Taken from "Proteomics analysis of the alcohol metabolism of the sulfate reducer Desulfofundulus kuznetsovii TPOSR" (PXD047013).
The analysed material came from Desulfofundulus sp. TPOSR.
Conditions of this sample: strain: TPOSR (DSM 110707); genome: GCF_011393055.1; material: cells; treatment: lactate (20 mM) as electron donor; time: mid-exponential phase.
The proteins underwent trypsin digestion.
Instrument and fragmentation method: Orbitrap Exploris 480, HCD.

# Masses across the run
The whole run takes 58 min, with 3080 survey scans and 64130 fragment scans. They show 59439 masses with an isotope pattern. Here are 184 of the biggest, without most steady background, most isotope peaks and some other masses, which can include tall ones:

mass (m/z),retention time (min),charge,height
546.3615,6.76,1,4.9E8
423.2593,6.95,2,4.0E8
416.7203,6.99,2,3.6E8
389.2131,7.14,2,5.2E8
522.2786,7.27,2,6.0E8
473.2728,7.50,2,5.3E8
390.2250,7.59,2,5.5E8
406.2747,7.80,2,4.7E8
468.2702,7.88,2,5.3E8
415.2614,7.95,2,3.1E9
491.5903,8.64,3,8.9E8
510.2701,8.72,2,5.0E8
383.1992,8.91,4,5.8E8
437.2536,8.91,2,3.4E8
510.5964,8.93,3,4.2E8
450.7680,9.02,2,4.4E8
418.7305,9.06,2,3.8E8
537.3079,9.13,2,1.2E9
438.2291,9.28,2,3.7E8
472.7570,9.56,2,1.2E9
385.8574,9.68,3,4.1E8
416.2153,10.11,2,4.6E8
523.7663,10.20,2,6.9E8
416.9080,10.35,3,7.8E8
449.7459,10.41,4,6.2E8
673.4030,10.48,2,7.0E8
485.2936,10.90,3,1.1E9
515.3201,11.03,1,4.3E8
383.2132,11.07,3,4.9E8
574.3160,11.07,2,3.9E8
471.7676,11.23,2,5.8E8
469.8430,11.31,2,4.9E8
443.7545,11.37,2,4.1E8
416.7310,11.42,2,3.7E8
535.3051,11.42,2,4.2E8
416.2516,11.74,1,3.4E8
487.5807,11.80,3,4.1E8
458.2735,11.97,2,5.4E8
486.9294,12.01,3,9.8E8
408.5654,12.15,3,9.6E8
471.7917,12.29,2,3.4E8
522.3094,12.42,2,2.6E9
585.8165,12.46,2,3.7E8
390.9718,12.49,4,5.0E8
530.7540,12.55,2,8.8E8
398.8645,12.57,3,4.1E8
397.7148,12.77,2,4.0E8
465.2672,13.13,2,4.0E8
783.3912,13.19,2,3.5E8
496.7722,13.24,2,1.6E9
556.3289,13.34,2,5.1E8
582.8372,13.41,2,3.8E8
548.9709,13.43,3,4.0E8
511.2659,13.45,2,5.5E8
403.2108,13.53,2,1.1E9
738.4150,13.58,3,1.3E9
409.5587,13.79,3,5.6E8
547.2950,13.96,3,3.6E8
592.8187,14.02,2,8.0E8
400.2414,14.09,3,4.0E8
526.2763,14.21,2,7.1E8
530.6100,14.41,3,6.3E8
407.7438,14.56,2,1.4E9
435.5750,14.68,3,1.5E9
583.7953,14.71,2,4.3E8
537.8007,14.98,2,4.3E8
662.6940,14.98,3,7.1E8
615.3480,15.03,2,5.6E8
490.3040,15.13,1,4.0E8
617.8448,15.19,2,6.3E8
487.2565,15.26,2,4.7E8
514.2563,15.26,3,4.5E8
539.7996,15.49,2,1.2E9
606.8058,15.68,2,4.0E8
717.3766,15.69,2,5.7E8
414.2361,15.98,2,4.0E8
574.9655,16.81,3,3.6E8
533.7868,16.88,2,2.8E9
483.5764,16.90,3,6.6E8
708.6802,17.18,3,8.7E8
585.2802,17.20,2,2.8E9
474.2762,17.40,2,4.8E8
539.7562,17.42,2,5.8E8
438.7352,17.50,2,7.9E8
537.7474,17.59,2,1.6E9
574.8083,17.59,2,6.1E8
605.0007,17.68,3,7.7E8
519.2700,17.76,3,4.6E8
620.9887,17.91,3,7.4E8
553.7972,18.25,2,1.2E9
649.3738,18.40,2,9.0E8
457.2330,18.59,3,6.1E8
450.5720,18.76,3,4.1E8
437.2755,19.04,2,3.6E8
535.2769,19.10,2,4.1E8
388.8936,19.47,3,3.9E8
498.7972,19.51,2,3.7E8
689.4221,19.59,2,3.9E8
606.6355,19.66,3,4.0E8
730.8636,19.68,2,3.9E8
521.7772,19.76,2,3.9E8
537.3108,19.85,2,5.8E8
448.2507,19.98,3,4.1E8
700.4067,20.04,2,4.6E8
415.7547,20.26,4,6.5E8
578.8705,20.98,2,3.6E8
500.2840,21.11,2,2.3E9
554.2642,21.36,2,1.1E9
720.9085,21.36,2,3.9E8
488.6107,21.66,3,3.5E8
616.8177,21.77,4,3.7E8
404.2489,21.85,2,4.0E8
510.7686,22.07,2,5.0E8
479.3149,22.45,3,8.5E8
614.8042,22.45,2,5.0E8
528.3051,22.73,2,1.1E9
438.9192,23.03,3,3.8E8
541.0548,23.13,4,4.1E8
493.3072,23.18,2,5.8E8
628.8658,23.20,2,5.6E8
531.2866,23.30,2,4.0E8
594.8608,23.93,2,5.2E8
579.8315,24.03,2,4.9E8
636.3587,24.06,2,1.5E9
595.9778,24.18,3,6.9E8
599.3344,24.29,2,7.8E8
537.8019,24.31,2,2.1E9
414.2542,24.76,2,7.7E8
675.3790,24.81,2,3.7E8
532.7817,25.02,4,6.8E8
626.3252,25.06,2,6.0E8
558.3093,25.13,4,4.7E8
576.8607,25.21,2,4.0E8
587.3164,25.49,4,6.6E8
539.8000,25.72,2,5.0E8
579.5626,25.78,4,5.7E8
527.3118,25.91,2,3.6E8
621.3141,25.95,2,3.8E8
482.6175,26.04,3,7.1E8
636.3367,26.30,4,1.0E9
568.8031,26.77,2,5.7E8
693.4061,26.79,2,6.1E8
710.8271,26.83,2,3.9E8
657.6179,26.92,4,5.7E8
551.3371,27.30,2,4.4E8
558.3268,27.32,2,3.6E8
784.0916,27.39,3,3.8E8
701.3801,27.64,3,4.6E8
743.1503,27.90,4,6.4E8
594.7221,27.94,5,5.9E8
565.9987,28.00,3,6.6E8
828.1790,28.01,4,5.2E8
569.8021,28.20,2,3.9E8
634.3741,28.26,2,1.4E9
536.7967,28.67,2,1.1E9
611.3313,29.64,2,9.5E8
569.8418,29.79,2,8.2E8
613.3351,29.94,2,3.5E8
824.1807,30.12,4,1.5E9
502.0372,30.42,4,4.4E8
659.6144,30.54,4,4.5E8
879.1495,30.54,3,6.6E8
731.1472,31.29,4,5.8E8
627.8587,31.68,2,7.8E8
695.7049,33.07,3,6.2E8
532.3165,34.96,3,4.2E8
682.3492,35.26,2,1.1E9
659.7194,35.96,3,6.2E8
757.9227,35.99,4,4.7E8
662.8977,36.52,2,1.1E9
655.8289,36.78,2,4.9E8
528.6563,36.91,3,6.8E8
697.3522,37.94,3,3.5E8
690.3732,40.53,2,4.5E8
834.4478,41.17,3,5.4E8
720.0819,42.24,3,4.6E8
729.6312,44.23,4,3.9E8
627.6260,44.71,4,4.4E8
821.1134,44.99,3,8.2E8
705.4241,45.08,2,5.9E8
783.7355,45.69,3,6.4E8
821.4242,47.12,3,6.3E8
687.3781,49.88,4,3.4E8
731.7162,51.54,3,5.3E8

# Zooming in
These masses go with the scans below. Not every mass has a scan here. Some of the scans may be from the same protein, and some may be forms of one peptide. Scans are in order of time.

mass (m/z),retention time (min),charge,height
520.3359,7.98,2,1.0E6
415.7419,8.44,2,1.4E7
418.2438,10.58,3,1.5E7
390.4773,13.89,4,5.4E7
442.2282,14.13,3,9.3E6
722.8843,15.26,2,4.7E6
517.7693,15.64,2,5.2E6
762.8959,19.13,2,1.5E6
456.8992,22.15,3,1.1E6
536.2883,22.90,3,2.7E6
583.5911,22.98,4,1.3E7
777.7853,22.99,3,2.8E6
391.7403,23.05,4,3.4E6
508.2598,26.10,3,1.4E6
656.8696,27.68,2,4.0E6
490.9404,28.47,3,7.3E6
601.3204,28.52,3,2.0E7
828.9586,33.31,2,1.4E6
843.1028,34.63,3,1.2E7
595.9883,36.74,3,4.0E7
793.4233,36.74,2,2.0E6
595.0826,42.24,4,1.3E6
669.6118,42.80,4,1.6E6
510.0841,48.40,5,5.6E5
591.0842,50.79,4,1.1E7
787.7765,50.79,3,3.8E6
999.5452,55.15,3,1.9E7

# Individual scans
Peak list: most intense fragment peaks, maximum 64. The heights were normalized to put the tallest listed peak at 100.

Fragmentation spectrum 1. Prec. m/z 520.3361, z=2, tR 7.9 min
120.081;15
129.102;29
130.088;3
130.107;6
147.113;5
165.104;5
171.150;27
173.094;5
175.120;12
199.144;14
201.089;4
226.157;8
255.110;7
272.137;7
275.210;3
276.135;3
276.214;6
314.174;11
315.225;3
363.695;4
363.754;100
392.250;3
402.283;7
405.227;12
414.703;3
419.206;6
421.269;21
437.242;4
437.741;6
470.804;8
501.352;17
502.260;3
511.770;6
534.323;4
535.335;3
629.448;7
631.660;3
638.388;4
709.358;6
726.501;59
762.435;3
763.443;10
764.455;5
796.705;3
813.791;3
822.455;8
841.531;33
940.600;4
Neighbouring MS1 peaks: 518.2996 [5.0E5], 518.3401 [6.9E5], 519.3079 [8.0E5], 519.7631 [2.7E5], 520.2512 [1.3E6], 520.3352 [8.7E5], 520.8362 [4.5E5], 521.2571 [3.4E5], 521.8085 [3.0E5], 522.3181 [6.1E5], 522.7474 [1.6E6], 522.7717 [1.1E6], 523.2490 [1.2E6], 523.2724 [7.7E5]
Ion assignments:
| m/z | ion |
|---|---|
| 171.150 | a2 |
| 175.120 | y1 |
| 199.144 | b2 |
| 226.157 | int. PK |
| 314.174 | b3 |
| 315.225 | y5(2+) |
| 363.754 | y6(2+) |
| 402.283 | y3 |
| 421.269 | y7(2+) |
| 470.804 | y8(2+) |
| 501.352 | y4 |
| 629.448 | y5 |
| 638.388 | b6 |
| 726.501 | y6 |
| 841.531 | y7 |
| 940.600 | y8 |
Plausible peptides:
1) VVDPKVVKR (high)

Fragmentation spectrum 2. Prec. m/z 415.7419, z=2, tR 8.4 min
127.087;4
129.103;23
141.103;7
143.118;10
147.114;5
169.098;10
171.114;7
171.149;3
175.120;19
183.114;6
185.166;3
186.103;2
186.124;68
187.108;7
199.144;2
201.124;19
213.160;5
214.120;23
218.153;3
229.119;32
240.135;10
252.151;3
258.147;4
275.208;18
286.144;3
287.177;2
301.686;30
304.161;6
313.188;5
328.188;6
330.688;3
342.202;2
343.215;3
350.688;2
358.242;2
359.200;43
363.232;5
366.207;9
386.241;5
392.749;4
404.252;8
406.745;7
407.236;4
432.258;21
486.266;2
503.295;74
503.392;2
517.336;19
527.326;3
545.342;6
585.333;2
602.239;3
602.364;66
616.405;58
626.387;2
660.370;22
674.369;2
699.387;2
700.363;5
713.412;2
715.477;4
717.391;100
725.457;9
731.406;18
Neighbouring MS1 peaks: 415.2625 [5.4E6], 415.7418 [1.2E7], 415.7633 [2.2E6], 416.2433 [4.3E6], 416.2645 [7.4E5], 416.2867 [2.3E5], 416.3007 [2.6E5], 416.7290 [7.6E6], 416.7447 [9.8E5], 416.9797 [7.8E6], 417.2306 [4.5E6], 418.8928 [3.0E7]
Ion assignments:
| m/z | ion |
|---|---|
| 143.118 | int. VA-CO |
| 171.114 | int. VA |
| 175.120 | y1 |
| 201.124 | a2 |
| 229.119 | b2 |
| 240.135 | int. KE-H2O |
| 252.151 | y4(2+) |
| 258.147 | int. KE |
| 301.686 | y5(2+) |
| 304.161 | y2 |
| 328.188 | b3 |
| 350.688 | y6-NH3(2+) |
| 359.200 | y6(2+) |
| 432.258 | y3 |
| 486.266 | y4-NH3 |
| 503.295 | y4 |
| 527.326 | b5 |
| 585.333 | y5-NH3 |
| 602.364 | y5 |
| 699.387 | y6-H2O |
| 700.363 | y6-NH3 |
| 717.391 | y6 |
Plausible peptides:
1) IDVAKER (high)

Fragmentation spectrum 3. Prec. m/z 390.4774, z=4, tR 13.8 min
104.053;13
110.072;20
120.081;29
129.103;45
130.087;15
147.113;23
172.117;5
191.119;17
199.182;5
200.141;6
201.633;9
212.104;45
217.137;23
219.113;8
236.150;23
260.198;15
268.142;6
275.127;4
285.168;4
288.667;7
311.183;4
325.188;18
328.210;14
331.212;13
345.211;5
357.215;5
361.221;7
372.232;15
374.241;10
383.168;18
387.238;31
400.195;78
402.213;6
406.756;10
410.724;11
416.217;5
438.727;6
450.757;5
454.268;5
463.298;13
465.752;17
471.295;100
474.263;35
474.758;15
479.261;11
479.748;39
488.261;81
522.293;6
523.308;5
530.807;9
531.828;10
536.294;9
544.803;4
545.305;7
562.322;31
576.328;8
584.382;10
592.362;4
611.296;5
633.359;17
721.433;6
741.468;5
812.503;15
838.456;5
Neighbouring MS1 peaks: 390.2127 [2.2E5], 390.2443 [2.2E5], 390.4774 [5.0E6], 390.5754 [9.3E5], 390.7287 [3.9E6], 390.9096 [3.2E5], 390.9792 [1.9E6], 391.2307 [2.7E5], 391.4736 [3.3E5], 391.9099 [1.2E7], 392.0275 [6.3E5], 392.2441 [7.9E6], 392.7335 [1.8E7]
Ion assignments:
| m/z | ion |
|---|---|
| 110.072 | immonium H |
| 129.103 | y1-H2O |
| 130.087 | y1-NH3 |
| 147.113 | y1 |
| 212.104 | int. PN |
| 236.150 | y4(2+) |
| 260.198 | y2 |
| 268.142 | b2-NH3 |
| 285.168 | b2 |
| 325.188 | int. IPN |
| 357.215 | y3-NH3 |
| 361.221 | y6(2+) |
| 374.241 | y3 |
| 383.168 | b3-NH3 |
| 387.238 | y10(3+) |
| 400.195 | b3 |
| 410.724 | b7-H2O(2+) |
| 454.268 | y4-NH3 |
| 471.295 | y4 |
| 479.261 | b8-H2O(2+) |
| 479.748 | b8-NH3(2+) |
| 488.261 | b8(2+) |
| 523.308 | y9-NH3(2+) |
| 531.828 | y9(2+) |
| 536.294 | b9-NH3(2+) |
| 544.803 | b9(2+) |
| 576.328 | int. PNKVH |
| 584.382 | y5 |
| 611.296 | b5 |
| 721.433 | y6 |
| 838.456 | b7 |
Plausible peptides:
1) QRDPNKVHIPNIK (high)

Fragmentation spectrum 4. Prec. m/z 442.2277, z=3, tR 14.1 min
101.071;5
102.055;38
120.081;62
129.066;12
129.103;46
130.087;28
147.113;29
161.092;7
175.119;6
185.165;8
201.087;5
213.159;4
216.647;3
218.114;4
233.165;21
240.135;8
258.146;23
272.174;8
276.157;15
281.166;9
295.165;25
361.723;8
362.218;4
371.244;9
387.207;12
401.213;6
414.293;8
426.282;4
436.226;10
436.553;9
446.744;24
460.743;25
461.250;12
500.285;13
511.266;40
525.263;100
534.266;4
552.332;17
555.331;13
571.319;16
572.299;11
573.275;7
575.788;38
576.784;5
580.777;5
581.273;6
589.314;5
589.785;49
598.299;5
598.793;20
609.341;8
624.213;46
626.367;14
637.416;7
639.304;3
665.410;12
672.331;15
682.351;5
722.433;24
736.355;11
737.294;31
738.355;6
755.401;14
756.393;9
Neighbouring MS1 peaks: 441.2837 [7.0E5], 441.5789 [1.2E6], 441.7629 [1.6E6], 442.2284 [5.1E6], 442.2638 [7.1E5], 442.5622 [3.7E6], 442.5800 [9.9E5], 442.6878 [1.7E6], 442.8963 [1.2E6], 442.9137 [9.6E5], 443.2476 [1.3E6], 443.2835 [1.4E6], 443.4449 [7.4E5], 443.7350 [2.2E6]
Ion assignments:
| m/z | ion |
|---|---|
| 102.055 | immonium E |
| 120.081 | immonium F |
| 129.103 | y1-H2O |
| 130.087 | y1-NH3 |
| 147.113 | y1 |
| 258.146 | y2-H2O |
| 276.157 | y2 |
| 295.165 | b4(2+) |
| 387.207 | b6(2+) |
| 436.226 | precursor-H2O(3+) |
| 436.553 | precursor-NH3(3+) |
| 460.743 | b7(2+) |
| 525.263 | b8(2+) |
| 572.299 | b4-NH3 |
| 575.788 | y9-H2O(2+) |
| 580.777 | b9-H2O(2+) |
| 581.273 | b9-NH3(2+) |
| 589.785 | b9(2+) |
| 639.304 | y5 |
| 736.355 | y6 |
| 755.401 | b6-H2O |
Plausible peptides:
1) RRFEPSFEEK (high)
Likely co-fragmented peptide: ARVVEAEAEVPR [z=3] - y1 175.119, y2 272.174, y3 371.244, b4 426.282, y4 500.285, b5 555.331, y5 571.319, b6 626.367

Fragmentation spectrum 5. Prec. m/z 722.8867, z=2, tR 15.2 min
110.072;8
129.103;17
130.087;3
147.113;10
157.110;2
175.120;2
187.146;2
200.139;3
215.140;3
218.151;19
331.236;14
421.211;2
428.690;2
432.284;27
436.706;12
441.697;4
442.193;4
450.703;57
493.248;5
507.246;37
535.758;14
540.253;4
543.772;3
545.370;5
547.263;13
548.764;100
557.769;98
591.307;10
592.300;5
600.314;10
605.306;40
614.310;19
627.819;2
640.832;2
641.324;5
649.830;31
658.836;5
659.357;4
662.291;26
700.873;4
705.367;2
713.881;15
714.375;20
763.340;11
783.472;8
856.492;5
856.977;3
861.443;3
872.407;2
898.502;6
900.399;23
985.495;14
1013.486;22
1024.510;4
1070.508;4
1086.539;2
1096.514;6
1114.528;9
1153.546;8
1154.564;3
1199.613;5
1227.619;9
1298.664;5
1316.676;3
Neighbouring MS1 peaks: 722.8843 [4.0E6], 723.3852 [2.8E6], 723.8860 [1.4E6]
Ion assignments:
| m/z | ion |
|---|---|
| 110.072 | immonium H |
| 129.103 | y1-H2O |
| 130.087 | y1-NH3 |
| 147.113 | y1 |
| 187.146 | int. IT-CO |
| 200.139 | y2-H2O |
| 215.140 | int. IT |
| 218.151 | y2 |
| 331.236 | y3 |
| 432.284 | y4 |
| 441.697 | b7-H2O(2+) |
| 442.193 | b7-NH3(2+) |
| 450.703 | b7(2+) |
| 507.246 | b8(2+) |
| 545.370 | y5 |
| 547.263 | b4 |
| 548.764 | b9-H2O(2+) |
| 557.769 | b9(2+) |
| 605.306 | b10-H2O(2+) |
| 614.310 | b10(2+) |
| 649.830 | b11(2+) |
| 662.291 | b5 |
| 713.881 | precursor-H2O(2+) |
| 714.375 | precursor-NH3(2+) |
| 763.340 | b6 |
| 783.472 | y7 |
| 872.407 | a7 |
| 898.502 | y8 |
| 900.399 | b7 |
| 985.495 | a8 |
| 1013.486 | b8 |
| 1086.539 | a9 |
| 1096.514 | b9-H2O |
| 1114.528 | b9 |
| 1227.619 | b10 |
| 1298.664 | b11 |
Plausible peptides:
1) RFQDDTHITIAK (high)

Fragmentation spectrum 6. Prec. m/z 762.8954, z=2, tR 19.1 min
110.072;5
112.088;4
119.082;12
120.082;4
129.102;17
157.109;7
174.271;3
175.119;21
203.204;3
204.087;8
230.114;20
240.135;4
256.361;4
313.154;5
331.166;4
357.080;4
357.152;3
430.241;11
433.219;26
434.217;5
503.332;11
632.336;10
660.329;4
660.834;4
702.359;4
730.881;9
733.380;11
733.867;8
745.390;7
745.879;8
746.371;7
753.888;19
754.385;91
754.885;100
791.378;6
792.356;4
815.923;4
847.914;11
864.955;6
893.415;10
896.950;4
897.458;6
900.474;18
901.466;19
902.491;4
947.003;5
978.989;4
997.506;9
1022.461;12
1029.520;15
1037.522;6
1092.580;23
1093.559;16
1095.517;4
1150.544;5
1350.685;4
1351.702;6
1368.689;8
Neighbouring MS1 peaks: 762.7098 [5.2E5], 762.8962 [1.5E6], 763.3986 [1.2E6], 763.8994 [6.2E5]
Ion assignments:
| m/z | ion |
|---|---|
| 112.088 | immonium R-NH3 |
| 120.082 | immonium F |
| 157.109 | y1-H2O |
| 175.119 | y1 |
| 433.219 | b3 |
| 503.332 | y4 |
| 746.371 | b6-H2O |
| 753.888 | precursor-H2O(2+) |
| 754.385 | precursor-NH3(2+) |
| 754.885 | precursor-NH3(2+) isotope |
| 893.415 | b7 |
| 1022.461 | b8 |
| 1092.580 | y9 |
| 1150.544 | b9 |
| 1350.685 | b11 |
| 1368.689 | y11 |
Plausible peptides:
1) RFEPSFEEKLSR (high)

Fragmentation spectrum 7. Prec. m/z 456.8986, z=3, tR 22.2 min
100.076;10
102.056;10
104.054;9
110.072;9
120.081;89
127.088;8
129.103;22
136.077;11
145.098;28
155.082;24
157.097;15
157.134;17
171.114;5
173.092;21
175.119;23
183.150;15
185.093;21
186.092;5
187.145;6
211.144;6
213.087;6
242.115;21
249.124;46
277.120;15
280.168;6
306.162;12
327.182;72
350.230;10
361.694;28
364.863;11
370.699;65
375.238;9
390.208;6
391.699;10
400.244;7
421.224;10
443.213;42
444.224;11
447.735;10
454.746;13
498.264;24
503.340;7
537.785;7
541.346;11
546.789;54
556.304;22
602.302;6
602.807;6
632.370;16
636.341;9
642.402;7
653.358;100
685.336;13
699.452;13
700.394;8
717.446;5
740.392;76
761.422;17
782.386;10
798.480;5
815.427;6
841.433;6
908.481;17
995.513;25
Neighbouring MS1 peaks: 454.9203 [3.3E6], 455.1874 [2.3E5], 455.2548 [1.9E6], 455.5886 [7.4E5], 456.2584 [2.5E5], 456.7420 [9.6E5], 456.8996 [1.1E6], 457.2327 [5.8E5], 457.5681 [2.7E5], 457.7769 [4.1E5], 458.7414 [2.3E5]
Against scan 6, this peptide measures about 156.10 Da lighter. Recurring here: that scan's y1 and y4. Shifted by that mass: scan 6's b3 to 277.120 (b2 here).
Ion assignments:
| m/z | ion |
|---|---|
| 102.056 | immonium E |
| 120.081 | immonium F |
| 175.119 | y1 |
| 249.124 | a2 |
| 277.120 | b2 |
| 364.863 | y9(3+) |
| 375.238 | y3 |
| 454.746 | y7(2+) |
| 498.264 | y8(2+) |
| 503.340 | y4 |
| 537.785 | y9-H2O(2+) |
| 546.789 | y9(2+) |
| 602.302 | y10-H2O(2+) |
| 602.807 | y10-NH3(2+) |
| 632.370 | y5 |
| 761.422 | y6 |
| 908.481 | y7 |
| 995.513 | y8 |
Plausible peptides:
1) FEPSFEEKLSR (high)

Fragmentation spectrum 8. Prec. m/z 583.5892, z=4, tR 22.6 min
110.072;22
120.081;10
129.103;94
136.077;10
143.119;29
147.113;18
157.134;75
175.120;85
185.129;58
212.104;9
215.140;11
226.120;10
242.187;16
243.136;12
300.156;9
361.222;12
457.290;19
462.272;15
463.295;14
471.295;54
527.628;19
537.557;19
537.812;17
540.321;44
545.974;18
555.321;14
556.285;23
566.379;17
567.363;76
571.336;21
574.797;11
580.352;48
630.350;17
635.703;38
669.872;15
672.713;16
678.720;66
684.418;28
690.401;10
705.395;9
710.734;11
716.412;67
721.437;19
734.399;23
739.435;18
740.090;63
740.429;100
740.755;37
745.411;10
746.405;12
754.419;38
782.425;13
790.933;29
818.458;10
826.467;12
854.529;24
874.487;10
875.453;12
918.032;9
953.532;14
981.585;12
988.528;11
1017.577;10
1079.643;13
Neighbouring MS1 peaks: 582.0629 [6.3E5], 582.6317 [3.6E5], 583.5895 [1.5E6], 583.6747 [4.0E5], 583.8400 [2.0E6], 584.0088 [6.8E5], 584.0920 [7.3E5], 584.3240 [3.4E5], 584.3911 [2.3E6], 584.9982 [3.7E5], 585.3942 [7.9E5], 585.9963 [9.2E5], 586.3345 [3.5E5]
Against scan 3, this peptide measures about 772.45 Da heavier. Recurring here: scan 3's y1, y4, y6 and y6(2+). Shifted by that mass, divided by the ion's charge: scan 3's b8(2+) to 874.487 (b15(2+) here).
Ion assignments:
| m/z | ion |
|---|---|
| 110.072 | immonium H |
| 120.081 | immonium F |
| 129.103 | y1-H2O |
| 147.113 | y1 |
| 157.134 | a2 |
| 185.129 | b2 |
| 242.187 | y2-H2O |
| 361.222 | y6(2+) |
| 471.295 | y4 |
| 537.557 | y18(4+) |
| 537.812 | y18(4+) isotope |
| 555.321 | y19(4+) |
| 580.352 | y10(2+) |
| 635.703 | y16(3+) |
| 678.720 | y17(3+) |
| 716.412 | y18(3+) |
| 721.437 | y6 |
| 740.090 | y19(3+) |
| 740.429 | y19(3+) isotope |
| 874.487 | b15(2+) |
| 1017.577 | y17(2+) |
Plausible peptides:
1) LAIEAFKQRDPNKVHIPNIK (fairly high)

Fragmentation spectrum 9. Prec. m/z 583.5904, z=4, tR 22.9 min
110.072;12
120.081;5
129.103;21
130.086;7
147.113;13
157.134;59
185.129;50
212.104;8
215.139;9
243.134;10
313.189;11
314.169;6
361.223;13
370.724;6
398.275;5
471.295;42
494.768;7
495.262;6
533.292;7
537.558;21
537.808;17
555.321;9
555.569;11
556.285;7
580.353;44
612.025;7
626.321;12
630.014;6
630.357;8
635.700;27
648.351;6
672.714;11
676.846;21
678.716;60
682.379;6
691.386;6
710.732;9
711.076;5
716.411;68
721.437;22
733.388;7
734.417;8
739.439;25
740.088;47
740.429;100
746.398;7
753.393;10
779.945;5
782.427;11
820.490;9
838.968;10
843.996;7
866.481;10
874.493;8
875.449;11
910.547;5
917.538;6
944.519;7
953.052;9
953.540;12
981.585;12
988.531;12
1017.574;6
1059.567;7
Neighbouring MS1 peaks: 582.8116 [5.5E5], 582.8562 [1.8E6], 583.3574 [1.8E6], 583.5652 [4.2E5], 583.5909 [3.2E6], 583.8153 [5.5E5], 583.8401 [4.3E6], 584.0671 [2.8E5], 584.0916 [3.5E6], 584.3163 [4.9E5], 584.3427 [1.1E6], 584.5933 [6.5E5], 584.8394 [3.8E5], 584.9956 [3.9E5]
The same precursor as scan 8 and at about the same time. The peaks in common include scan 8's y10(2+), y16(3+), y17(2+), y17(3+), y18(3+), y18(4+), y19(3+) and y19(4+).
Ion assignments:
| m/z | ion |
|---|---|
| 110.072 | immonium H |
| 120.081 | immonium F |
| 129.103 | y1-H2O |
| 130.086 | y1-NH3 |
| 147.113 | y1 |
| 157.134 | a2 |
| 185.129 | b2 |
| 212.104 | int. PN |
| 215.139 | int. IE-CO |
| 243.134 | int. IE |
| 361.223 | y6(2+) |
| 471.295 | y4 |
| 537.558 | y18(4+) |
| 537.808 | y18(4+) isotope |
| 555.321 | y19(4+) |
| 555.569 | y19(4+) isotope |
| 580.353 | y10(2+) |
| 612.025 | y15(3+) |
| 635.700 | y16(3+) |
| 678.716 | y17(3+) |
| 691.386 | b18(3+) |
| 716.411 | y18(3+) |
| 721.437 | y6 |
| 740.088 | y19(3+) |
| 740.429 | y19(3+) isotope |
| 779.945 | y13(2+) |
| 843.996 | y14(2+) |
| 874.493 | b15(2+) |
| 917.538 | y15(2+) |
| 953.052 | y16(2+) |
| 1017.574 | y17(2+) |
Plausible peptides:
1) LAIEAFKQRDPNKVHIPNIK (high)

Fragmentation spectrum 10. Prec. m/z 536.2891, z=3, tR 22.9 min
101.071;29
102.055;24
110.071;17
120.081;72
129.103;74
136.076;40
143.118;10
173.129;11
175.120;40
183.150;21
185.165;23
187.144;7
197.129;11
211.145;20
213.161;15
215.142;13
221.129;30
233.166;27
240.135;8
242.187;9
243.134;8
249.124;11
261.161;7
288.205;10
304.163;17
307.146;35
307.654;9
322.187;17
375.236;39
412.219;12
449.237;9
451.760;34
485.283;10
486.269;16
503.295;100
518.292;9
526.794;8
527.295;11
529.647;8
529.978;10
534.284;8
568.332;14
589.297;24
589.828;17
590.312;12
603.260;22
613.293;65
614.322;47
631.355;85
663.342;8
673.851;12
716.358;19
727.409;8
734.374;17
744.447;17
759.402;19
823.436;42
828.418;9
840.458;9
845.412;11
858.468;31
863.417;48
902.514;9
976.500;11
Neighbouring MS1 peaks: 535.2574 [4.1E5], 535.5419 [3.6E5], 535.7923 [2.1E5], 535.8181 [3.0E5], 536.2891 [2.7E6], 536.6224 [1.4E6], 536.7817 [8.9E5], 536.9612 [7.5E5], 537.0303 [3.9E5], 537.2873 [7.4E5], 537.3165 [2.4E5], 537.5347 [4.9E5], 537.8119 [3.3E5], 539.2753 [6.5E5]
Ion assignments:
| m/z | ion |
|---|---|
| 101.071 | immonium Q |
| 102.055 | immonium E |
| 120.081 | immonium F |
| 175.120 | y1 |
| 215.142 | int. EL-CO |
| 233.166 | a2 |
| 242.187 | int. LK |
| 243.134 | int. EL |
| 261.161 | b2 |
| 288.205 | y2 |
| 375.236 | y3 |
| 485.283 | y4-H2O |
| 486.269 | y4-NH3 |
| 503.295 | y4 |
| 614.322 | y5-NH3 |
| 631.355 | y5 |
| 673.851 | y11(2+) |
| 716.358 | b6-H2O |
| 727.409 | y6-NH3 |
| 734.374 | b6 |
| 845.412 | b7-H2O |
| 863.417 | b7 |
| 976.500 | b8 |
Plausible peptides:
1) FLKESEELQQSLR (high)

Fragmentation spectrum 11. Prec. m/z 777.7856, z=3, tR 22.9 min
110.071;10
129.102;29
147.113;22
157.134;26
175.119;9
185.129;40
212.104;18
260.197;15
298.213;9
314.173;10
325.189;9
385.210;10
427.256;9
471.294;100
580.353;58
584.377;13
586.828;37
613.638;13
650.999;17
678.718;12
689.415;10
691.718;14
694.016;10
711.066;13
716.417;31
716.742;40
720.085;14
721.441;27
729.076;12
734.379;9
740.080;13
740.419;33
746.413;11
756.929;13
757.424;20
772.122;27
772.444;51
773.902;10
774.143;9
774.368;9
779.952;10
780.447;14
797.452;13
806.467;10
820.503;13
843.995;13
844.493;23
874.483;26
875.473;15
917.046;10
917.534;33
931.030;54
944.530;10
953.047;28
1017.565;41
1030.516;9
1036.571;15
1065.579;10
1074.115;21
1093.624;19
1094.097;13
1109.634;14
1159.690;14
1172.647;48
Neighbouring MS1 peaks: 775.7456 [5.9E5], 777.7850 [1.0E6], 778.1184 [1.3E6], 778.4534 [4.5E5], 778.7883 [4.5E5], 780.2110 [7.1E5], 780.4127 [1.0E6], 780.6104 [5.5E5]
The same neutral mass as scan 9, at another charge and at about the same time. Recurring here: scan 9's y6, y10(2+), y13(2+), y14(2+), y15(2+), y16(2+), y17(2+) and y17(3+).
Ion assignments:
| m/z | ion |
|---|---|
| 110.071 | immonium H |
| 129.102 | y1-H2O |
| 147.113 | y1 |
| 157.134 | a2 |
| 185.129 | b2 |
| 212.104 | int. PN |
| 260.197 | y2 |
| 298.213 | b3 |
| 314.173 | int. AIE |
| 325.189 | int. IPN |
| 385.210 | int. AIEA |
| 427.256 | b4 |
| 471.294 | y4 |
| 580.353 | y10(2+) |
| 584.377 | y5 |
| 586.828 | b10(2+) |
| 678.718 | y17(3+) |
| 689.415 | int. PNKVHI |
| 721.441 | y6 |
| 779.952 | y13(2+) |
| 780.447 | y13(2+) isotope |
| 797.452 | b14-NH3(2+) |
| 820.503 | y7 |
| 843.995 | y14(2+) |
| 844.493 | y14(2+) isotope |
| 874.483 | b15(2+) |
| 917.534 | y15(2+) |
| 931.030 | b16(2+) |
| 944.530 | y16-NH3(2+) |
| 953.047 | y16(2+) |
| 1017.565 | y17(2+) |
| 1036.571 | b18(2+) |
| 1074.115 | y18(2+) |
| 1109.634 | y19(2+) |
| 1159.690 | y10 |
| 1172.647 | b10 |
Plausible peptides:
1) LAIEAFKQRDPNKVHIPNIK (high)

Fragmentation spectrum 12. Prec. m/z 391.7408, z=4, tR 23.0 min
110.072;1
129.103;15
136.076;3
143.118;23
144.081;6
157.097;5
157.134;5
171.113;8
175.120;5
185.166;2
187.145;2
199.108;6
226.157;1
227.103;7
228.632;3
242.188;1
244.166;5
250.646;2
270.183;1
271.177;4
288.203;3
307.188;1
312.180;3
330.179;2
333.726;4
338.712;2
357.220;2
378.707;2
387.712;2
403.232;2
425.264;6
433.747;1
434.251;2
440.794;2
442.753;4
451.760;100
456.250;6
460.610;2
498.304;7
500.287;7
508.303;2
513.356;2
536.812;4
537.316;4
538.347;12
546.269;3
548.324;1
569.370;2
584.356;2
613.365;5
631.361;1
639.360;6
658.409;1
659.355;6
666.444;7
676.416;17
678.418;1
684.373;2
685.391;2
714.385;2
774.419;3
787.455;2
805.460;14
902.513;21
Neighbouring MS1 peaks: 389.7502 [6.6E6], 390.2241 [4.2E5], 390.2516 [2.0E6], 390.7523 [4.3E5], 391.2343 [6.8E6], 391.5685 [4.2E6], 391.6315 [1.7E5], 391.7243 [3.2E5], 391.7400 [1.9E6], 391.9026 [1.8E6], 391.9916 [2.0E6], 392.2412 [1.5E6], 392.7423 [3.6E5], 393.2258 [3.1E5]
Ion assignments:
| m/z | ion |
|---|---|
| 110.072 | immonium H |
| 157.134 | a2 |
| 175.120 | y1 |
| 228.632 | b4(2+) |
| 312.180 | y2 |
| 333.726 | y5(2+) |
| 425.264 | y3 |
| 440.794 | y7(2+) |
| 460.610 | y11(3+) |
| 498.304 | y8(2+) |
| 538.347 | y4 |
| 666.444 | y5 |
| 684.373 | b6 |
Plausible peptides:
1) AIRDIDTLKLLHR (high)
Likely co-fragmented peptide: VGIPEYRLPK [z=3] - b2 157.097, y2 244.166, b3 270.183, y4 513.356, y5 676.416, y6 805.460, y7 902.513

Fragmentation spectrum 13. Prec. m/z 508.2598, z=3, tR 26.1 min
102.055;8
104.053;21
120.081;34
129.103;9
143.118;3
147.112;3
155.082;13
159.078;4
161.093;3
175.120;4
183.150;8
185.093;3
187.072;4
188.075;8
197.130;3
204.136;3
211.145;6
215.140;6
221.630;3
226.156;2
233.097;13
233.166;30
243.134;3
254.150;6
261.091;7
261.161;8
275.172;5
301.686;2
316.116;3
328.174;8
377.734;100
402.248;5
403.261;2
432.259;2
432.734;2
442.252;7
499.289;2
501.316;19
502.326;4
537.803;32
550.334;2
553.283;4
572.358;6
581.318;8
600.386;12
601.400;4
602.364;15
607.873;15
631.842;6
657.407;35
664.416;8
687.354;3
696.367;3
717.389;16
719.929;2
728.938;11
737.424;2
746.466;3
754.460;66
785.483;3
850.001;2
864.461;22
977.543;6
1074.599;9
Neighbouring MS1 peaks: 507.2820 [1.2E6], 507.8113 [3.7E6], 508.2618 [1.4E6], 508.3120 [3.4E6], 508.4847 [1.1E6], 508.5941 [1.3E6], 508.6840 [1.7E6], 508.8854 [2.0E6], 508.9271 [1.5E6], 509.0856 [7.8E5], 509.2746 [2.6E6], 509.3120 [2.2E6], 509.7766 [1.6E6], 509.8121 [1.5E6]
Ion assignments:
| m/z | ion |
|---|---|
| 102.055 | immonium E |
| 104.053 | immonium M |
| 120.081 | immonium F |
| 129.103 | y1-H2O |
| 147.112 | y1 |
| 233.097 | a2 |
| 261.091 | b2 |
| 301.686 | y5(2+) |
| 432.259 | y3 |
| 432.734 | y7(2+) |
| 537.803 | y9(2+) |
| 581.318 | y10(2+) |
| 602.364 | y5 |
| 631.842 | y11(2+) |
| 687.354 | y12-H2O(2+) |
| 696.367 | y12(2+) |
| 717.389 | y6 |
| 864.461 | y7 |
| 977.543 | y8 |
| 1074.599 | y9 |
Plausible peptides:
1) METSPLFDGIREK (high)
Likely co-fragmented peptide: GRNPQTGEEIEIAAARVPVFKAGK [z=5] - y2 204.136, y3 275.172, b3 328.174, y5 550.334, b5 553.283

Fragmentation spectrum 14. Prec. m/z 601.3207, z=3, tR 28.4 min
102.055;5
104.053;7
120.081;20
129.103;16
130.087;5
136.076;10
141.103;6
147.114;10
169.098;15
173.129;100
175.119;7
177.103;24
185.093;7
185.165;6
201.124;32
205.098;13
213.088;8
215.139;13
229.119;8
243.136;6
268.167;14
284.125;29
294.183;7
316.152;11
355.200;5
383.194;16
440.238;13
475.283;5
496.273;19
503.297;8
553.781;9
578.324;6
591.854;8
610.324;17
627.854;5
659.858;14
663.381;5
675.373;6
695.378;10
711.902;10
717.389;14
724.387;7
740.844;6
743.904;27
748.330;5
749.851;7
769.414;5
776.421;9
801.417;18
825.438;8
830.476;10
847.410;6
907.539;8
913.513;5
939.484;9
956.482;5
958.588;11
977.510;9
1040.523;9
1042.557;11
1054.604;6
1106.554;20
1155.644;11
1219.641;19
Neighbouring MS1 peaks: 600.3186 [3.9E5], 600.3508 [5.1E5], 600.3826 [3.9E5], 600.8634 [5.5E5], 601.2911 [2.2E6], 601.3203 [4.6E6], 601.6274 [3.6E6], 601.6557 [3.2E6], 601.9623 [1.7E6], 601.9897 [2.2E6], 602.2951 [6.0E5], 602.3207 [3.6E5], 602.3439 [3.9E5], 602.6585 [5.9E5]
Against scan 2, the neutral mass is about 971.47 Da heavier. Recurring here: scan 2's y1, y4 and y6.
Ion assignments:
| m/z | ion |
|---|---|
| 102.055 | immonium E |
| 104.053 | immonium M |
| 141.103 | int. PA-CO |
| 169.098 | int. PA |
| 173.129 | a2 |
| 175.119 | y1 |
| 185.093 | int. DP-CO |
| 201.124 | b2 |
| 213.088 | int. DP |
| 215.139 | int. LE-CO |
| 229.119 | int. ID |
| 243.136 | int. LE |
| 268.167 | int. PAV |
| 284.125 | int. DPA |
| 316.152 | b3 |
| 383.194 | int. DPAV |
| 496.273 | y13(3+) |
| 503.297 | y4 |
| 553.781 | y9(2+) |
| 578.324 | y10-CH4SO(2+) |
| 610.324 | y10(2+) |
| 659.858 | y11(2+) |
| 663.381 | y12-CH4SO(2+) |
| 695.378 | y12(2+) |
| 711.902 | y13-CH4SO(2+) |
| 717.389 | y6 |
| 743.904 | y13(2+) |
| 769.414 | y14-CH4SO(2+) |
| 801.417 | y14(2+) |
| 825.438 | b8 |
| 830.476 | y7 |
| 913.513 | y8-CH4SO |
| 977.510 | y8 |
| 1042.557 | y9-CH4SO |
| 1106.554 | y9 |
| 1155.644 | y10-CH4SO |
| 1219.641 | y10 |
Plausible peptides:
1) SIDPAVLEM[Oxidation]IDVAKER (high)

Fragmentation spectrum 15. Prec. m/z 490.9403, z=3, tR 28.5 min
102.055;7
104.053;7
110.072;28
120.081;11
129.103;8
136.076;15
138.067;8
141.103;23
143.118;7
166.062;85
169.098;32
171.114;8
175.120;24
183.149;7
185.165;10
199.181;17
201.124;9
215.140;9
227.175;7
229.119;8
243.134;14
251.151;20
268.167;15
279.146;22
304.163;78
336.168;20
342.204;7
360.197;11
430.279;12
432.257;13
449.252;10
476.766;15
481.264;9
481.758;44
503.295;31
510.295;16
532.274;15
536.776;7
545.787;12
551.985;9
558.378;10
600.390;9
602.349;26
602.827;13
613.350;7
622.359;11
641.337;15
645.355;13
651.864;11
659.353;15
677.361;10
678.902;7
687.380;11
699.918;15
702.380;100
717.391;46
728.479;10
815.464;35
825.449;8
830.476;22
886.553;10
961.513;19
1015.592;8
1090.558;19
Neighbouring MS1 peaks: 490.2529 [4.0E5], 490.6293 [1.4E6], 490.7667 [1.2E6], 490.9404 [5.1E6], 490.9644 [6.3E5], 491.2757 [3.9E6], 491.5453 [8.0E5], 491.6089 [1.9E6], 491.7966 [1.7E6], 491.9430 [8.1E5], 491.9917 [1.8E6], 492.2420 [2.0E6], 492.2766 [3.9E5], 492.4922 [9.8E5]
Relative to scan 2, this peptide measures about 640.33 Da heavier. The peaks in common include that scan's y1, y2, y3, y4 and y6.
Ion assignments:
| m/z | ion |
|---|---|
| 102.055 | immonium E |
| 104.053 | immonium M |
| 141.103 | a2 |
| 169.098 | b2 |
| 175.120 | y1 |
| 268.167 | b3 |
| 304.163 | y2 |
| 342.204 | int. VLE |
| 432.257 | y3 |
| 481.264 | y8(2+) |
| 503.295 | y4 |
| 510.295 | b5 |
| 536.776 | y9-H2O(2+) |
| 545.787 | y9(2+) |
| 641.337 | b6 |
| 651.864 | y11(2+) |
| 687.380 | y12(2+) |
| 717.391 | y6 |
| 830.476 | y7 |
| 961.513 | y8 |
| 1090.558 | y9 |
Plausible peptides:
1) PAVLEMIDVAKER (high)

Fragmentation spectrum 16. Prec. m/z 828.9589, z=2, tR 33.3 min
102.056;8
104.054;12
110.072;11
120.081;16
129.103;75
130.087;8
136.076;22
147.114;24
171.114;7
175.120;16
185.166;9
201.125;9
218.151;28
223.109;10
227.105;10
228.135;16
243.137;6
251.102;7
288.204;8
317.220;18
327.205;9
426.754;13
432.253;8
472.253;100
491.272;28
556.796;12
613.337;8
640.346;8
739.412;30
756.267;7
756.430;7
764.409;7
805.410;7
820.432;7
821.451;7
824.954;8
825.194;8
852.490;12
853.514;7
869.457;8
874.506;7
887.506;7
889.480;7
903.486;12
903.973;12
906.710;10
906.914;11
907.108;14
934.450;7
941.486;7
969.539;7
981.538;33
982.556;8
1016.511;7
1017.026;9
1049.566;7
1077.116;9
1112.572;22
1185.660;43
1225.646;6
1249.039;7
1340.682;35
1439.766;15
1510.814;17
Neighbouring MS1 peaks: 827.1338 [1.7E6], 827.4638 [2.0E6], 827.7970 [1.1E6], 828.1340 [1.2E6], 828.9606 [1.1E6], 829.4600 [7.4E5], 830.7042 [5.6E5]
Ion assignments:
| m/z | ion |
|---|---|
| 102.056 | immonium E |
| 104.054 | immonium M |
| 129.103 | y1-H2O |
| 130.087 | y1-NH3 |
| 147.114 | y1 |
| 171.114 | int. AV |
| 201.125 | y2-NH3 |
| 218.151 | y2 |
| 243.137 | int. LE |
| 317.220 | y3 |
| 426.754 | b8(2+) |
| 432.253 | y4 |
| 472.253 | b4 |
| 491.272 | b9(2+) |
| 556.796 | b10(2+) |
| 613.337 | b11(2+) |
| 640.346 | b6 |
| 739.412 | b7 |
| 805.410 | y7 |
| 820.432 | precursor-NH3(2+) |
| 852.490 | b8 |
| 981.538 | b9 |
| 1112.572 | b10 |
| 1185.660 | y11 |
| 1340.682 | b12 |
| 1439.766 | b13 |
| 1510.814 | b14 |
Plausible peptides:
1) RSIDPAVLEMIDVAK (high)

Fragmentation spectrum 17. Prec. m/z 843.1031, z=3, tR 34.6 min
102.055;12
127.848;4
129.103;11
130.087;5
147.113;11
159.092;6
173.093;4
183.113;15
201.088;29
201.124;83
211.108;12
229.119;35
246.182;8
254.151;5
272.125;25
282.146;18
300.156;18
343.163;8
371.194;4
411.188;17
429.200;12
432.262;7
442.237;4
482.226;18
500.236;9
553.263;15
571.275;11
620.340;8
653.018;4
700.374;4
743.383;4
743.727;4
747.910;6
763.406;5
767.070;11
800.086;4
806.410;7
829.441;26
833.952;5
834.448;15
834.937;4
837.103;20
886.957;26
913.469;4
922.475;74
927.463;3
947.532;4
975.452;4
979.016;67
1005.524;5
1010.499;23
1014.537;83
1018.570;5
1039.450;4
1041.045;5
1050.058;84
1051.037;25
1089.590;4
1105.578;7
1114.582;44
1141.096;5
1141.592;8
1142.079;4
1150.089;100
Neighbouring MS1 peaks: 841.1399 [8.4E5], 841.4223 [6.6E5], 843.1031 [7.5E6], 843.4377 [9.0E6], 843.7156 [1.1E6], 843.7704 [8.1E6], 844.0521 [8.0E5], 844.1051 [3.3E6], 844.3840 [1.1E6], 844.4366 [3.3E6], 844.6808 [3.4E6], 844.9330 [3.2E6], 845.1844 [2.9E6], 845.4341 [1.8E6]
Ion assignments:
| m/z | ion |
|---|---|
| 102.055 | a1 |
| 129.103 | y1-H2O |
| 130.087 | y1-NH3 |
| 147.113 | y1 |
| 159.092 | immonium W |
| 173.093 | int. AE-CO |
| 201.088 | int. AE |
| 201.124 | a2 |
| 211.108 | b2-H2O |
| 229.119 | b2 |
| 246.182 | y2 |
| 272.125 | int. AEA |
| 282.146 | b3-H2O |
| 300.156 | b3 |
| 343.163 | int. AEAA |
| 371.194 | int. VAEA |
| 411.188 | b4-H2O |
| 429.200 | b4 |
| 432.262 | y3 |
| 482.226 | b5-H2O |
| 500.236 | b5 |
| 553.263 | b6-H2O |
| 571.275 | b6 |
| 620.340 | y5 |
| 743.383 | y20(3+) |
| 747.910 | y13(2+) |
| 767.070 | y21(3+) |
| 800.086 | y22(3+) |
| 806.410 | y7 |
| 829.441 | y14(2+) |
| 837.103 | precursor-H2O(3+) |
| 886.957 | y15(2+) |
| 913.469 | y16-H2O(2+) |
| 922.475 | y16(2+) |
| 979.016 | y17(2+) |
| 1005.524 | y18-H2O(2+) |
| 1010.499 | y9 |
| 1014.537 | y18(2+) |
| 1041.045 | y19-H2O(2+) |
| 1050.058 | y19(2+) |
| 1105.578 | y20-H2O(2+) |
| 1114.582 | y20(2+) |
| 1141.096 | y21-H2O(2+) |
| 1141.592 | y21-H2O(2+) isotope |
| 1150.089 | y21(2+) |
Plausible peptides:
1) EVAEAALADYSRLKGFGESTWVK (high)

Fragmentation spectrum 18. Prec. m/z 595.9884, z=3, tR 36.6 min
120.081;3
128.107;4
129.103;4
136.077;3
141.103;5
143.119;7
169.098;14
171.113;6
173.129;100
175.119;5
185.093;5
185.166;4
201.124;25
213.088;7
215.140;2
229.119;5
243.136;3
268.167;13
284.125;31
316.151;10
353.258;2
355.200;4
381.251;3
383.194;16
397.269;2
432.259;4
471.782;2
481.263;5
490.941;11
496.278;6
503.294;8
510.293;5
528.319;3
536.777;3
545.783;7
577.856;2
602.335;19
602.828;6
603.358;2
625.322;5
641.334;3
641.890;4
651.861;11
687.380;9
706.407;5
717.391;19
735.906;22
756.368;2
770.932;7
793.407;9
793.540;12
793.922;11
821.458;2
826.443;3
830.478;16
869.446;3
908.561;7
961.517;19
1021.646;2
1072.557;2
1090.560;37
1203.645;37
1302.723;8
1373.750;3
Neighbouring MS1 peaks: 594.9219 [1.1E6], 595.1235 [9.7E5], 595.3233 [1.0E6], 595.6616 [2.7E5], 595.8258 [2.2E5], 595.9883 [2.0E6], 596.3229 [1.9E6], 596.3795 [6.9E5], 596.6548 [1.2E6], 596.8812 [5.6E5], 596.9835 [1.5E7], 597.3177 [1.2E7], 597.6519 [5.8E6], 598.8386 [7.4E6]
Relative to scan 14, this peptide measures about 16.00 Da lighter. Recurring here: that scan's b2, b3, y1, y4, y6 and y7. Shifted by that mass, divided by the ion's charge: that scan's y8 to 961.517, y9 to 1090.560, y9(2+) to 545.783, y10 to 1203.645, y11(2+) to 651.861.
Ion assignments:
| m/z | ion |
|---|---|
| 141.103 | int. PA-CO |
| 143.119 | int. AV-CO |
| 169.098 | int. PA |
| 171.113 | int. AV |
| 173.129 | a2 |
| 175.119 | y1 |
| 185.093 | int. DP-CO |
| 201.124 | b2 |
| 213.088 | int. DP |
| 215.140 | int. LE-CO |
| 229.119 | int. ID |
| 243.136 | int. LE |
| 268.167 | int. PAV |
| 284.125 | int. DPA |
| 316.151 | b3 |
| 381.251 | int. PAVL |
| 383.194 | int. DPAV |
| 432.259 | y3 |
| 481.263 | y8(2+) |
| 490.941 | y13(3+) |
| 503.294 | y4 |
| 510.293 | int. PAVLE |
| 536.777 | y9-H2O(2+) |
| 545.783 | y9(2+) |
| 641.334 | int. PAVLEM |
| 651.861 | y11(2+) |
| 687.380 | y12(2+) |
| 717.391 | y6 |
| 735.906 | y13(2+) |
| 830.478 | y7 |
| 961.517 | y8 |
| 1072.557 | y9-H2O |
| 1090.560 | y9 |
| 1203.645 | y10 |
| 1302.723 | y11 |
| 1373.750 | y12 |
Plausible peptides:
1) SIDPAVLEMIDVAKER (high)

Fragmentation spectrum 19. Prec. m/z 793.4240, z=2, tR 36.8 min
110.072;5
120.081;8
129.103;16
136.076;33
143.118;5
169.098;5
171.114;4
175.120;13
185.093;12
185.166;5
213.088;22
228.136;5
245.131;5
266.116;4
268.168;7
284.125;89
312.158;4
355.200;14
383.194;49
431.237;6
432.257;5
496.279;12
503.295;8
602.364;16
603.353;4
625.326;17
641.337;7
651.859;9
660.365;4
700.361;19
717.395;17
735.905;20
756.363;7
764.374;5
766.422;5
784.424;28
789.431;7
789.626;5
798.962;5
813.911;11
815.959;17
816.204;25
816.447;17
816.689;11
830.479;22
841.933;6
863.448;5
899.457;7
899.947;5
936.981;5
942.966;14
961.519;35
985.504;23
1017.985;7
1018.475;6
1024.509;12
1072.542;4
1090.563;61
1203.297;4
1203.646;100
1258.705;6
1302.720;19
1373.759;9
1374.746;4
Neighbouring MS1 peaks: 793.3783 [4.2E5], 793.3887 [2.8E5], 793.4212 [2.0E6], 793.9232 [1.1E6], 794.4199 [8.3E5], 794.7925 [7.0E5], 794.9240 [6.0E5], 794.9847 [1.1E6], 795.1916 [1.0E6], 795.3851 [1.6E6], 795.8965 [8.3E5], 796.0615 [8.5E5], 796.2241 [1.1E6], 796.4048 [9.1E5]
Compared with scan 15, this peptide measures about 115.03 Da heavier. Recurring here: scan 15's y1, y3, y4, y6, y7, y8, y9 and y11(2+). Moved by the same mass: that scan's b2 to 284.125 (b3 here), b3 to 383.194 (b4 here), b5 to 625.326 (b6 here), b6 to 756.363 (b7 here).
Ion assignments:
| m/z | ion |
|---|---|
| 143.118 | int. AV-CO |
| 169.098 | int. PA |
| 171.114 | int. AV |
| 175.120 | y1 |
| 185.093 | a2 |
| 213.088 | b2 |
| 266.116 | b3-H2O |
| 268.168 | int. PAV |
| 284.125 | b3 |
| 355.200 | a4 |
| 383.194 | b4 |
| 432.257 | y3 |
| 496.279 | b5 |
| 503.295 | y4 |
| 602.364 | y5 |
| 625.326 | b6 |
| 641.337 | int. PAVLEM |
| 651.859 | y11(2+) |
| 700.361 | y6-NH3 |
| 717.395 | y6 |
| 735.905 | y13(2+) |
| 756.363 | b7 |
| 784.424 | precursor-H2O(2+) |
| 830.479 | y7 |
| 961.519 | y8 |
| 1072.542 | y9-H2O |
| 1090.563 | y9 |
| 1203.646 | y10 |
| 1302.720 | y11 |
| 1373.759 | y12 |
Plausible peptides:
1) DPAVLEMIDVAKER (high)

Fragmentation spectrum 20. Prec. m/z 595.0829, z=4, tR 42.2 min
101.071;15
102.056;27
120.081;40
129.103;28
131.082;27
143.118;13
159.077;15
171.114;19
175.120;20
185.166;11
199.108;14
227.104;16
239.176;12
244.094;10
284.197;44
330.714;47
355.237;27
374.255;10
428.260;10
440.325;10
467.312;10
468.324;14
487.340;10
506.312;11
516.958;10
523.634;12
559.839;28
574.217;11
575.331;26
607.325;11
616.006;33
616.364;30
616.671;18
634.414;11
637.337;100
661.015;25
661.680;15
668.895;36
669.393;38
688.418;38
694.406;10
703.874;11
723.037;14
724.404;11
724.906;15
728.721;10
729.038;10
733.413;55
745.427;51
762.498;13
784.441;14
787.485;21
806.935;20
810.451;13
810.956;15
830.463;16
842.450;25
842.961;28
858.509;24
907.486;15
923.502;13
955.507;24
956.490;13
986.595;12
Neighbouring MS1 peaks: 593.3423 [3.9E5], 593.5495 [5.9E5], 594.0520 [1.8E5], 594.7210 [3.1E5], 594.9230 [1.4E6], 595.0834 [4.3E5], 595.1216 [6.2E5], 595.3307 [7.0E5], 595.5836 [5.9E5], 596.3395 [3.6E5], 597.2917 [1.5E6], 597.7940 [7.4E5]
Ion assignments:
| m/z | ion |
|---|---|
| 102.056 | immonium E |
| 120.081 | immonium F |
| 143.118 | a2 |
| 171.114 | b2 |
| 175.120 | y1 |
| 244.094 | int. GEG |
| 284.197 | b3 |
| 355.237 | int. GLLA |
| 440.325 | a5 |
| 468.324 | b5 |
| 506.312 | y4 |
| 559.839 | y10(2+) |
| 574.217 | int. PEAM[Oxidation]E |
| 634.414 | y5 |
| 637.337 | y17(3+) |
| 661.015 | y18(3+) |
| 668.895 | y12(2+) |
| 669.393 | y12(2+) isotope |
| 694.406 | b7 |
| 724.404 | y13-H2O(2+) |
| 724.906 | y13-NH3(2+) |
| 733.413 | y13(2+) |
| 762.498 | y6 |
| 806.935 | y14(2+) |
| 810.451 | y15-CH4SO(2+) |
| 810.956 | y15-CH4SO(2+) isotope |
| 842.450 | y15(2+) |
| 923.502 | y17-CH4SO(2+) |
| 955.507 | y17(2+) |
Plausible peptides:
1) LGLLAPEAM[Oxidation]EFAGEGLKKFLAR (high)

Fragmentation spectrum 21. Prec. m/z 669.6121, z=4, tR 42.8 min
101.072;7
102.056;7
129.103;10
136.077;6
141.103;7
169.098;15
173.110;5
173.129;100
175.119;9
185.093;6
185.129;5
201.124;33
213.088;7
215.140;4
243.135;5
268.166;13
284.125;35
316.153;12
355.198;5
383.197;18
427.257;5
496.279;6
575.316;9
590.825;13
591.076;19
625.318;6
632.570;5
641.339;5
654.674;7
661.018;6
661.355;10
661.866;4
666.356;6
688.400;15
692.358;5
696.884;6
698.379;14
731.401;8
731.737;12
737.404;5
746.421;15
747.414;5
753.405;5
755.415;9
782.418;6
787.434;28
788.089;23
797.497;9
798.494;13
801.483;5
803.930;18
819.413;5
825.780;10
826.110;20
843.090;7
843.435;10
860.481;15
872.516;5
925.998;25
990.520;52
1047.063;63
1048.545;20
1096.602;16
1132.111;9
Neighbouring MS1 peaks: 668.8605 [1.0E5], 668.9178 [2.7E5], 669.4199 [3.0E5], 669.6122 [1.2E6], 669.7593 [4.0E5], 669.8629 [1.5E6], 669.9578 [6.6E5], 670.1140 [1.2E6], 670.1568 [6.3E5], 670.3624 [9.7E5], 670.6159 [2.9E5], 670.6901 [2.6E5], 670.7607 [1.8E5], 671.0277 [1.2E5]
Compared with scan 18, this peptide measures about 889.48 Da heavier. Recurring here: scan 18's b2, b3 and y1. Moved by the same mass, divided by the ion's charge: that scan's y8(2+) to 925.998 (y16(2+) here), y9(2+) to 990.520 (y17(2+) here), y11(2+) to 1096.602 (y19(2+) here), y12(2+) to 1132.111 (y20(2+) here), y13(3+) to 787.434 (y21(3+) here).
Ion assignments:
| m/z | ion |
|---|---|
| 102.056 | immonium E |
| 141.103 | int. PA-CO |
| 169.098 | int. PA |
| 173.129 | a2 |
| 175.119 | y1 |
| 185.093 | int. DP-CO |
| 201.124 | b2 |
| 213.088 | int. DP |
| 215.140 | int. IT |
| 243.135 | int. LE |
| 268.166 | int. PAV |
| 284.125 | int. DPA |
| 316.153 | b3 |
| 383.197 | int. DPAV |
| 590.825 | y21(4+) |
| 591.076 | y21(4+) isotope |
| 641.339 | int. PAVLEM |
| 661.355 | y11(2+) |
| 696.884 | y12(2+) |
| 698.379 | y18(3+) |
| 731.401 | y19(3+) |
| 731.737 | y19(3+) isotope |
| 737.404 | y13-H2O(2+) |
| 746.421 | y13(2+) |
| 787.434 | y21(3+) |
| 803.930 | y14(2+) |
| 825.780 | y22(3+) |
| 826.110 | y22(3+) isotope |
| 860.481 | y15(2+) |
| 925.998 | y16(2+) |
| 990.520 | y17(2+) |
| 1047.063 | y18(2+) |
| 1096.602 | y19(2+) |
| 1132.111 | y20(2+) |
Plausible peptides:
1) SIDPAVLEMIDVAKERGVITTFDR (high)

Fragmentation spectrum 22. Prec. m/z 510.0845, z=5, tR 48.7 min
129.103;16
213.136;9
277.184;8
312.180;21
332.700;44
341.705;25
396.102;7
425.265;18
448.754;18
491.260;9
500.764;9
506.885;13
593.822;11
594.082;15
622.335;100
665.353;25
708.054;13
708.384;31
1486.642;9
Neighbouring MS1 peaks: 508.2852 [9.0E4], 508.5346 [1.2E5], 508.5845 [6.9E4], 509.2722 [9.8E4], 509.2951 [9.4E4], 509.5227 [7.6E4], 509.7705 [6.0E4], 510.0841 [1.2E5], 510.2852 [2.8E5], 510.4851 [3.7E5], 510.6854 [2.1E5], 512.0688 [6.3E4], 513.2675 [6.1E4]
Ion assignments: nothing assigned
Plausible peptides: unknown

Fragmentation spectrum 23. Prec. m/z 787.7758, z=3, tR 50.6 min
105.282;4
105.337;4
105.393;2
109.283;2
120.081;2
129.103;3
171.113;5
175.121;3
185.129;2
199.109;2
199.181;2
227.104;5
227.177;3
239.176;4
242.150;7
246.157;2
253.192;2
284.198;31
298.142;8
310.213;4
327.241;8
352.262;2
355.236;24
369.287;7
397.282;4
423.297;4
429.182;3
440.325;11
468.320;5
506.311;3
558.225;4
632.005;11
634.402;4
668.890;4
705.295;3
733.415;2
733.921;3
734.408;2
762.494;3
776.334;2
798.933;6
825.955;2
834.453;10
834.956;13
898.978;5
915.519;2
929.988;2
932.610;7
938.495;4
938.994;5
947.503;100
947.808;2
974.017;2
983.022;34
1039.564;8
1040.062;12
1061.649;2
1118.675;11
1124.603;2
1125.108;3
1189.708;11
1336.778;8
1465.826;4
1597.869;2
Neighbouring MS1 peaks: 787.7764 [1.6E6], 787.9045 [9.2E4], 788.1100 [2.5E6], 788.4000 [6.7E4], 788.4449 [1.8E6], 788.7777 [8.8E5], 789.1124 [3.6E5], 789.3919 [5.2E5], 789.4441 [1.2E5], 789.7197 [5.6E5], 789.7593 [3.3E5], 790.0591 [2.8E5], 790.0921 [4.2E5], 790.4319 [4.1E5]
Against scan 20, the neutral mass is about 16.00 Da lighter. Shared peaks include that scan's b3, b5, y1, y4, y5, y6, y12(2+) and y13(2+). Moved by the same mass, divided by the ion's charge: scan 20's y14(2+) to 798.933, y15(2+) to 834.453, y17(2+) to 947.503.
Ion assignments:
| m/z | ion |
|---|---|
| 120.081 | immonium F |
| 171.113 | b2 |
| 175.121 | y1 |
| 185.129 | int. LA |
| 199.109 | int. PE-CO |
| 199.181 | int. LL-CO |
| 227.104 | int. PE |
| 227.177 | int. LL |
| 246.157 | y2 |
| 284.198 | b3 |
| 298.142 | int. APE |
| 355.236 | int. GLLA |
| 369.287 | a4 |
| 397.282 | b4 |
| 429.182 | int. PEAM |
| 440.325 | a5 |
| 468.320 | b5 |
| 506.311 | y4 |
| 558.225 | int. PEAME |
| 634.402 | y5 |
| 668.890 | y12(2+) |
| 705.295 | int. PEAMEF |
| 733.415 | y13(2+) |
| 733.921 | y13(2+) isotope |
| 762.494 | y6 |
| 798.933 | y14(2+) |
| 834.453 | y15(2+) |
| 834.956 | y15(2+) isotope |
| 898.978 | y16(2+) |
| 932.610 | y8 |
| 938.495 | y17-H2O(2+) |
| 938.994 | y17-NH3(2+) |
| 947.503 | y17(2+) |
| 974.017 | y18-H2O(2+) |
| 983.022 | y18(2+) |
| 1039.564 | y19(2+) |
| 1040.062 | y19(2+) isotope |
| 1061.649 | y9 |
| 1118.675 | y10 |
| 1189.708 | y11 |
| 1336.778 | y12 |
| 1465.826 | y13 |
Plausible peptides:
1) LGLLAPEAMEFAGEGLKKFLAR (high)

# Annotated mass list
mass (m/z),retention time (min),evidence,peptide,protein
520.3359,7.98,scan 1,VVDPKVVKR,Carbon monoxide dehydrogenase (A0A1M6DNM0)
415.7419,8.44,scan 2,IDVAKER,Carbon monoxide dehydrogenase (A0A1M6DNM0)
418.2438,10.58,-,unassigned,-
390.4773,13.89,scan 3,QRDPNKVHIPNIK,Carbon monoxide dehydrogenase (A0A1M6DNM0)
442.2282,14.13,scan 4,RRFEPSFEEK,S1 RNA binding domain protein (A0A1M6DXP1)
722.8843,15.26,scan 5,RFQDDTHITIAK,Carbon monoxide dehydrogenase (A0A1M6DNM0)
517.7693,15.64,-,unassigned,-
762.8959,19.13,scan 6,RFEPSFEEKLSR,S1 RNA binding domain protein (A0A1M6DXP1)
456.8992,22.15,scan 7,FEPSFEEKLSR,S1 RNA binding domain protein (A0A1M6DXP1)
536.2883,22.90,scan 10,FLKESEELQQSLR,S1 RNA binding domain protein (A0A1M6DXP1)
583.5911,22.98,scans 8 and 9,LAIEAFKQRDPNKVHIPNIK,Carbon monoxide dehydrogenase (A0A1M6DNM0)
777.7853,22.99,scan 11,LAIEAFKQRDPNKVHIPNIK,Carbon monoxide dehydrogenase (A0A1M6DNM0)
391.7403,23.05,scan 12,AIRDIDTLKLLHR,Uncharacterized protein (A0A1M6MW30)
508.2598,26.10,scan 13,METSPLFDGIREK,Uncharacterized protein (A0A1M6MW30)
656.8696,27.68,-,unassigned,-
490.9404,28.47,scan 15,PAVLEMIDVAKER,Carbon monoxide dehydrogenase (A0A1M6DNM0)
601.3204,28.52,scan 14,SIDPAVLEM[Oxidation]IDVAKER,Carbon monoxide dehydrogenase (A0A1M6DNM0)
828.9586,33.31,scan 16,RSIDPAVLEMIDVAK,Carbon monoxide dehydrogenase (A0A1M6DNM0)
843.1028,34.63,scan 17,EVAEAALADYSRLKGFGESTWVK,Carbon monoxide dehydrogenase (A0A1M6DNM0)
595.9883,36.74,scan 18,SIDPAVLEMIDVAKER,Carbon monoxide dehydrogenase (A0A1M6DNM0)
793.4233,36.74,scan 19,DPAVLEMIDVAKER,Carbon monoxide dehydrogenase (A0A1M6DNM0)
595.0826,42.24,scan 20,LGLLAPEAM[Oxidation]EFAGEGLKKFLAR,Carbon monoxide dehydrogenase (A0A1M6DNM0)
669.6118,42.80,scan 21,SIDPAVLEMIDVAKERGVITTFDR,Carbon monoxide dehydrogenase (A0A1M6DNM0)
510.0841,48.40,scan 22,unassigned,-
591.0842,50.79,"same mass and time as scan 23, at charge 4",LGLLAPEAMEFAGEGLKKFLAR,Carbon monoxide dehydrogenase (A0A1M6DNM0)
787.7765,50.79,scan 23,LGLLAPEAMEFAGEGLKKFLAR,Carbon monoxide dehydrogenase (A0A1M6DNM0)
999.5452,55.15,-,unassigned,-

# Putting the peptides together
- Scans 1, 2, 3, 5, 8, 9, 11, 14, 15, 16, 17, 18, 19, 20, 21 and 23: 12 peptides of Carbon monoxide dehydrogenase (SAMN02745219_00985, A0A1M6DNM0, Desulfofundulus thermosubterraneus). These scans cover residues 19-51, 165-187, 403-422, 473-484 and 506-527 of its 671 residues.
- Scans 4, 6, 7 and 10: 4 peptides of S1 RNA binding domain protein (SAMN02745219_01041, A0A1M6DXP1, Desulfofundulus thermosubterraneus). These scans cover residues 87-112 of its 129 residues.
- Scans 12 and 13: 2 peptides of Uncharacterized protein (SAMN02745219_03542, A0A1M6MW30, Desulfofundulus thermosubterraneus). These scans cover residues 1-13 and 56-68 of its 91 residues.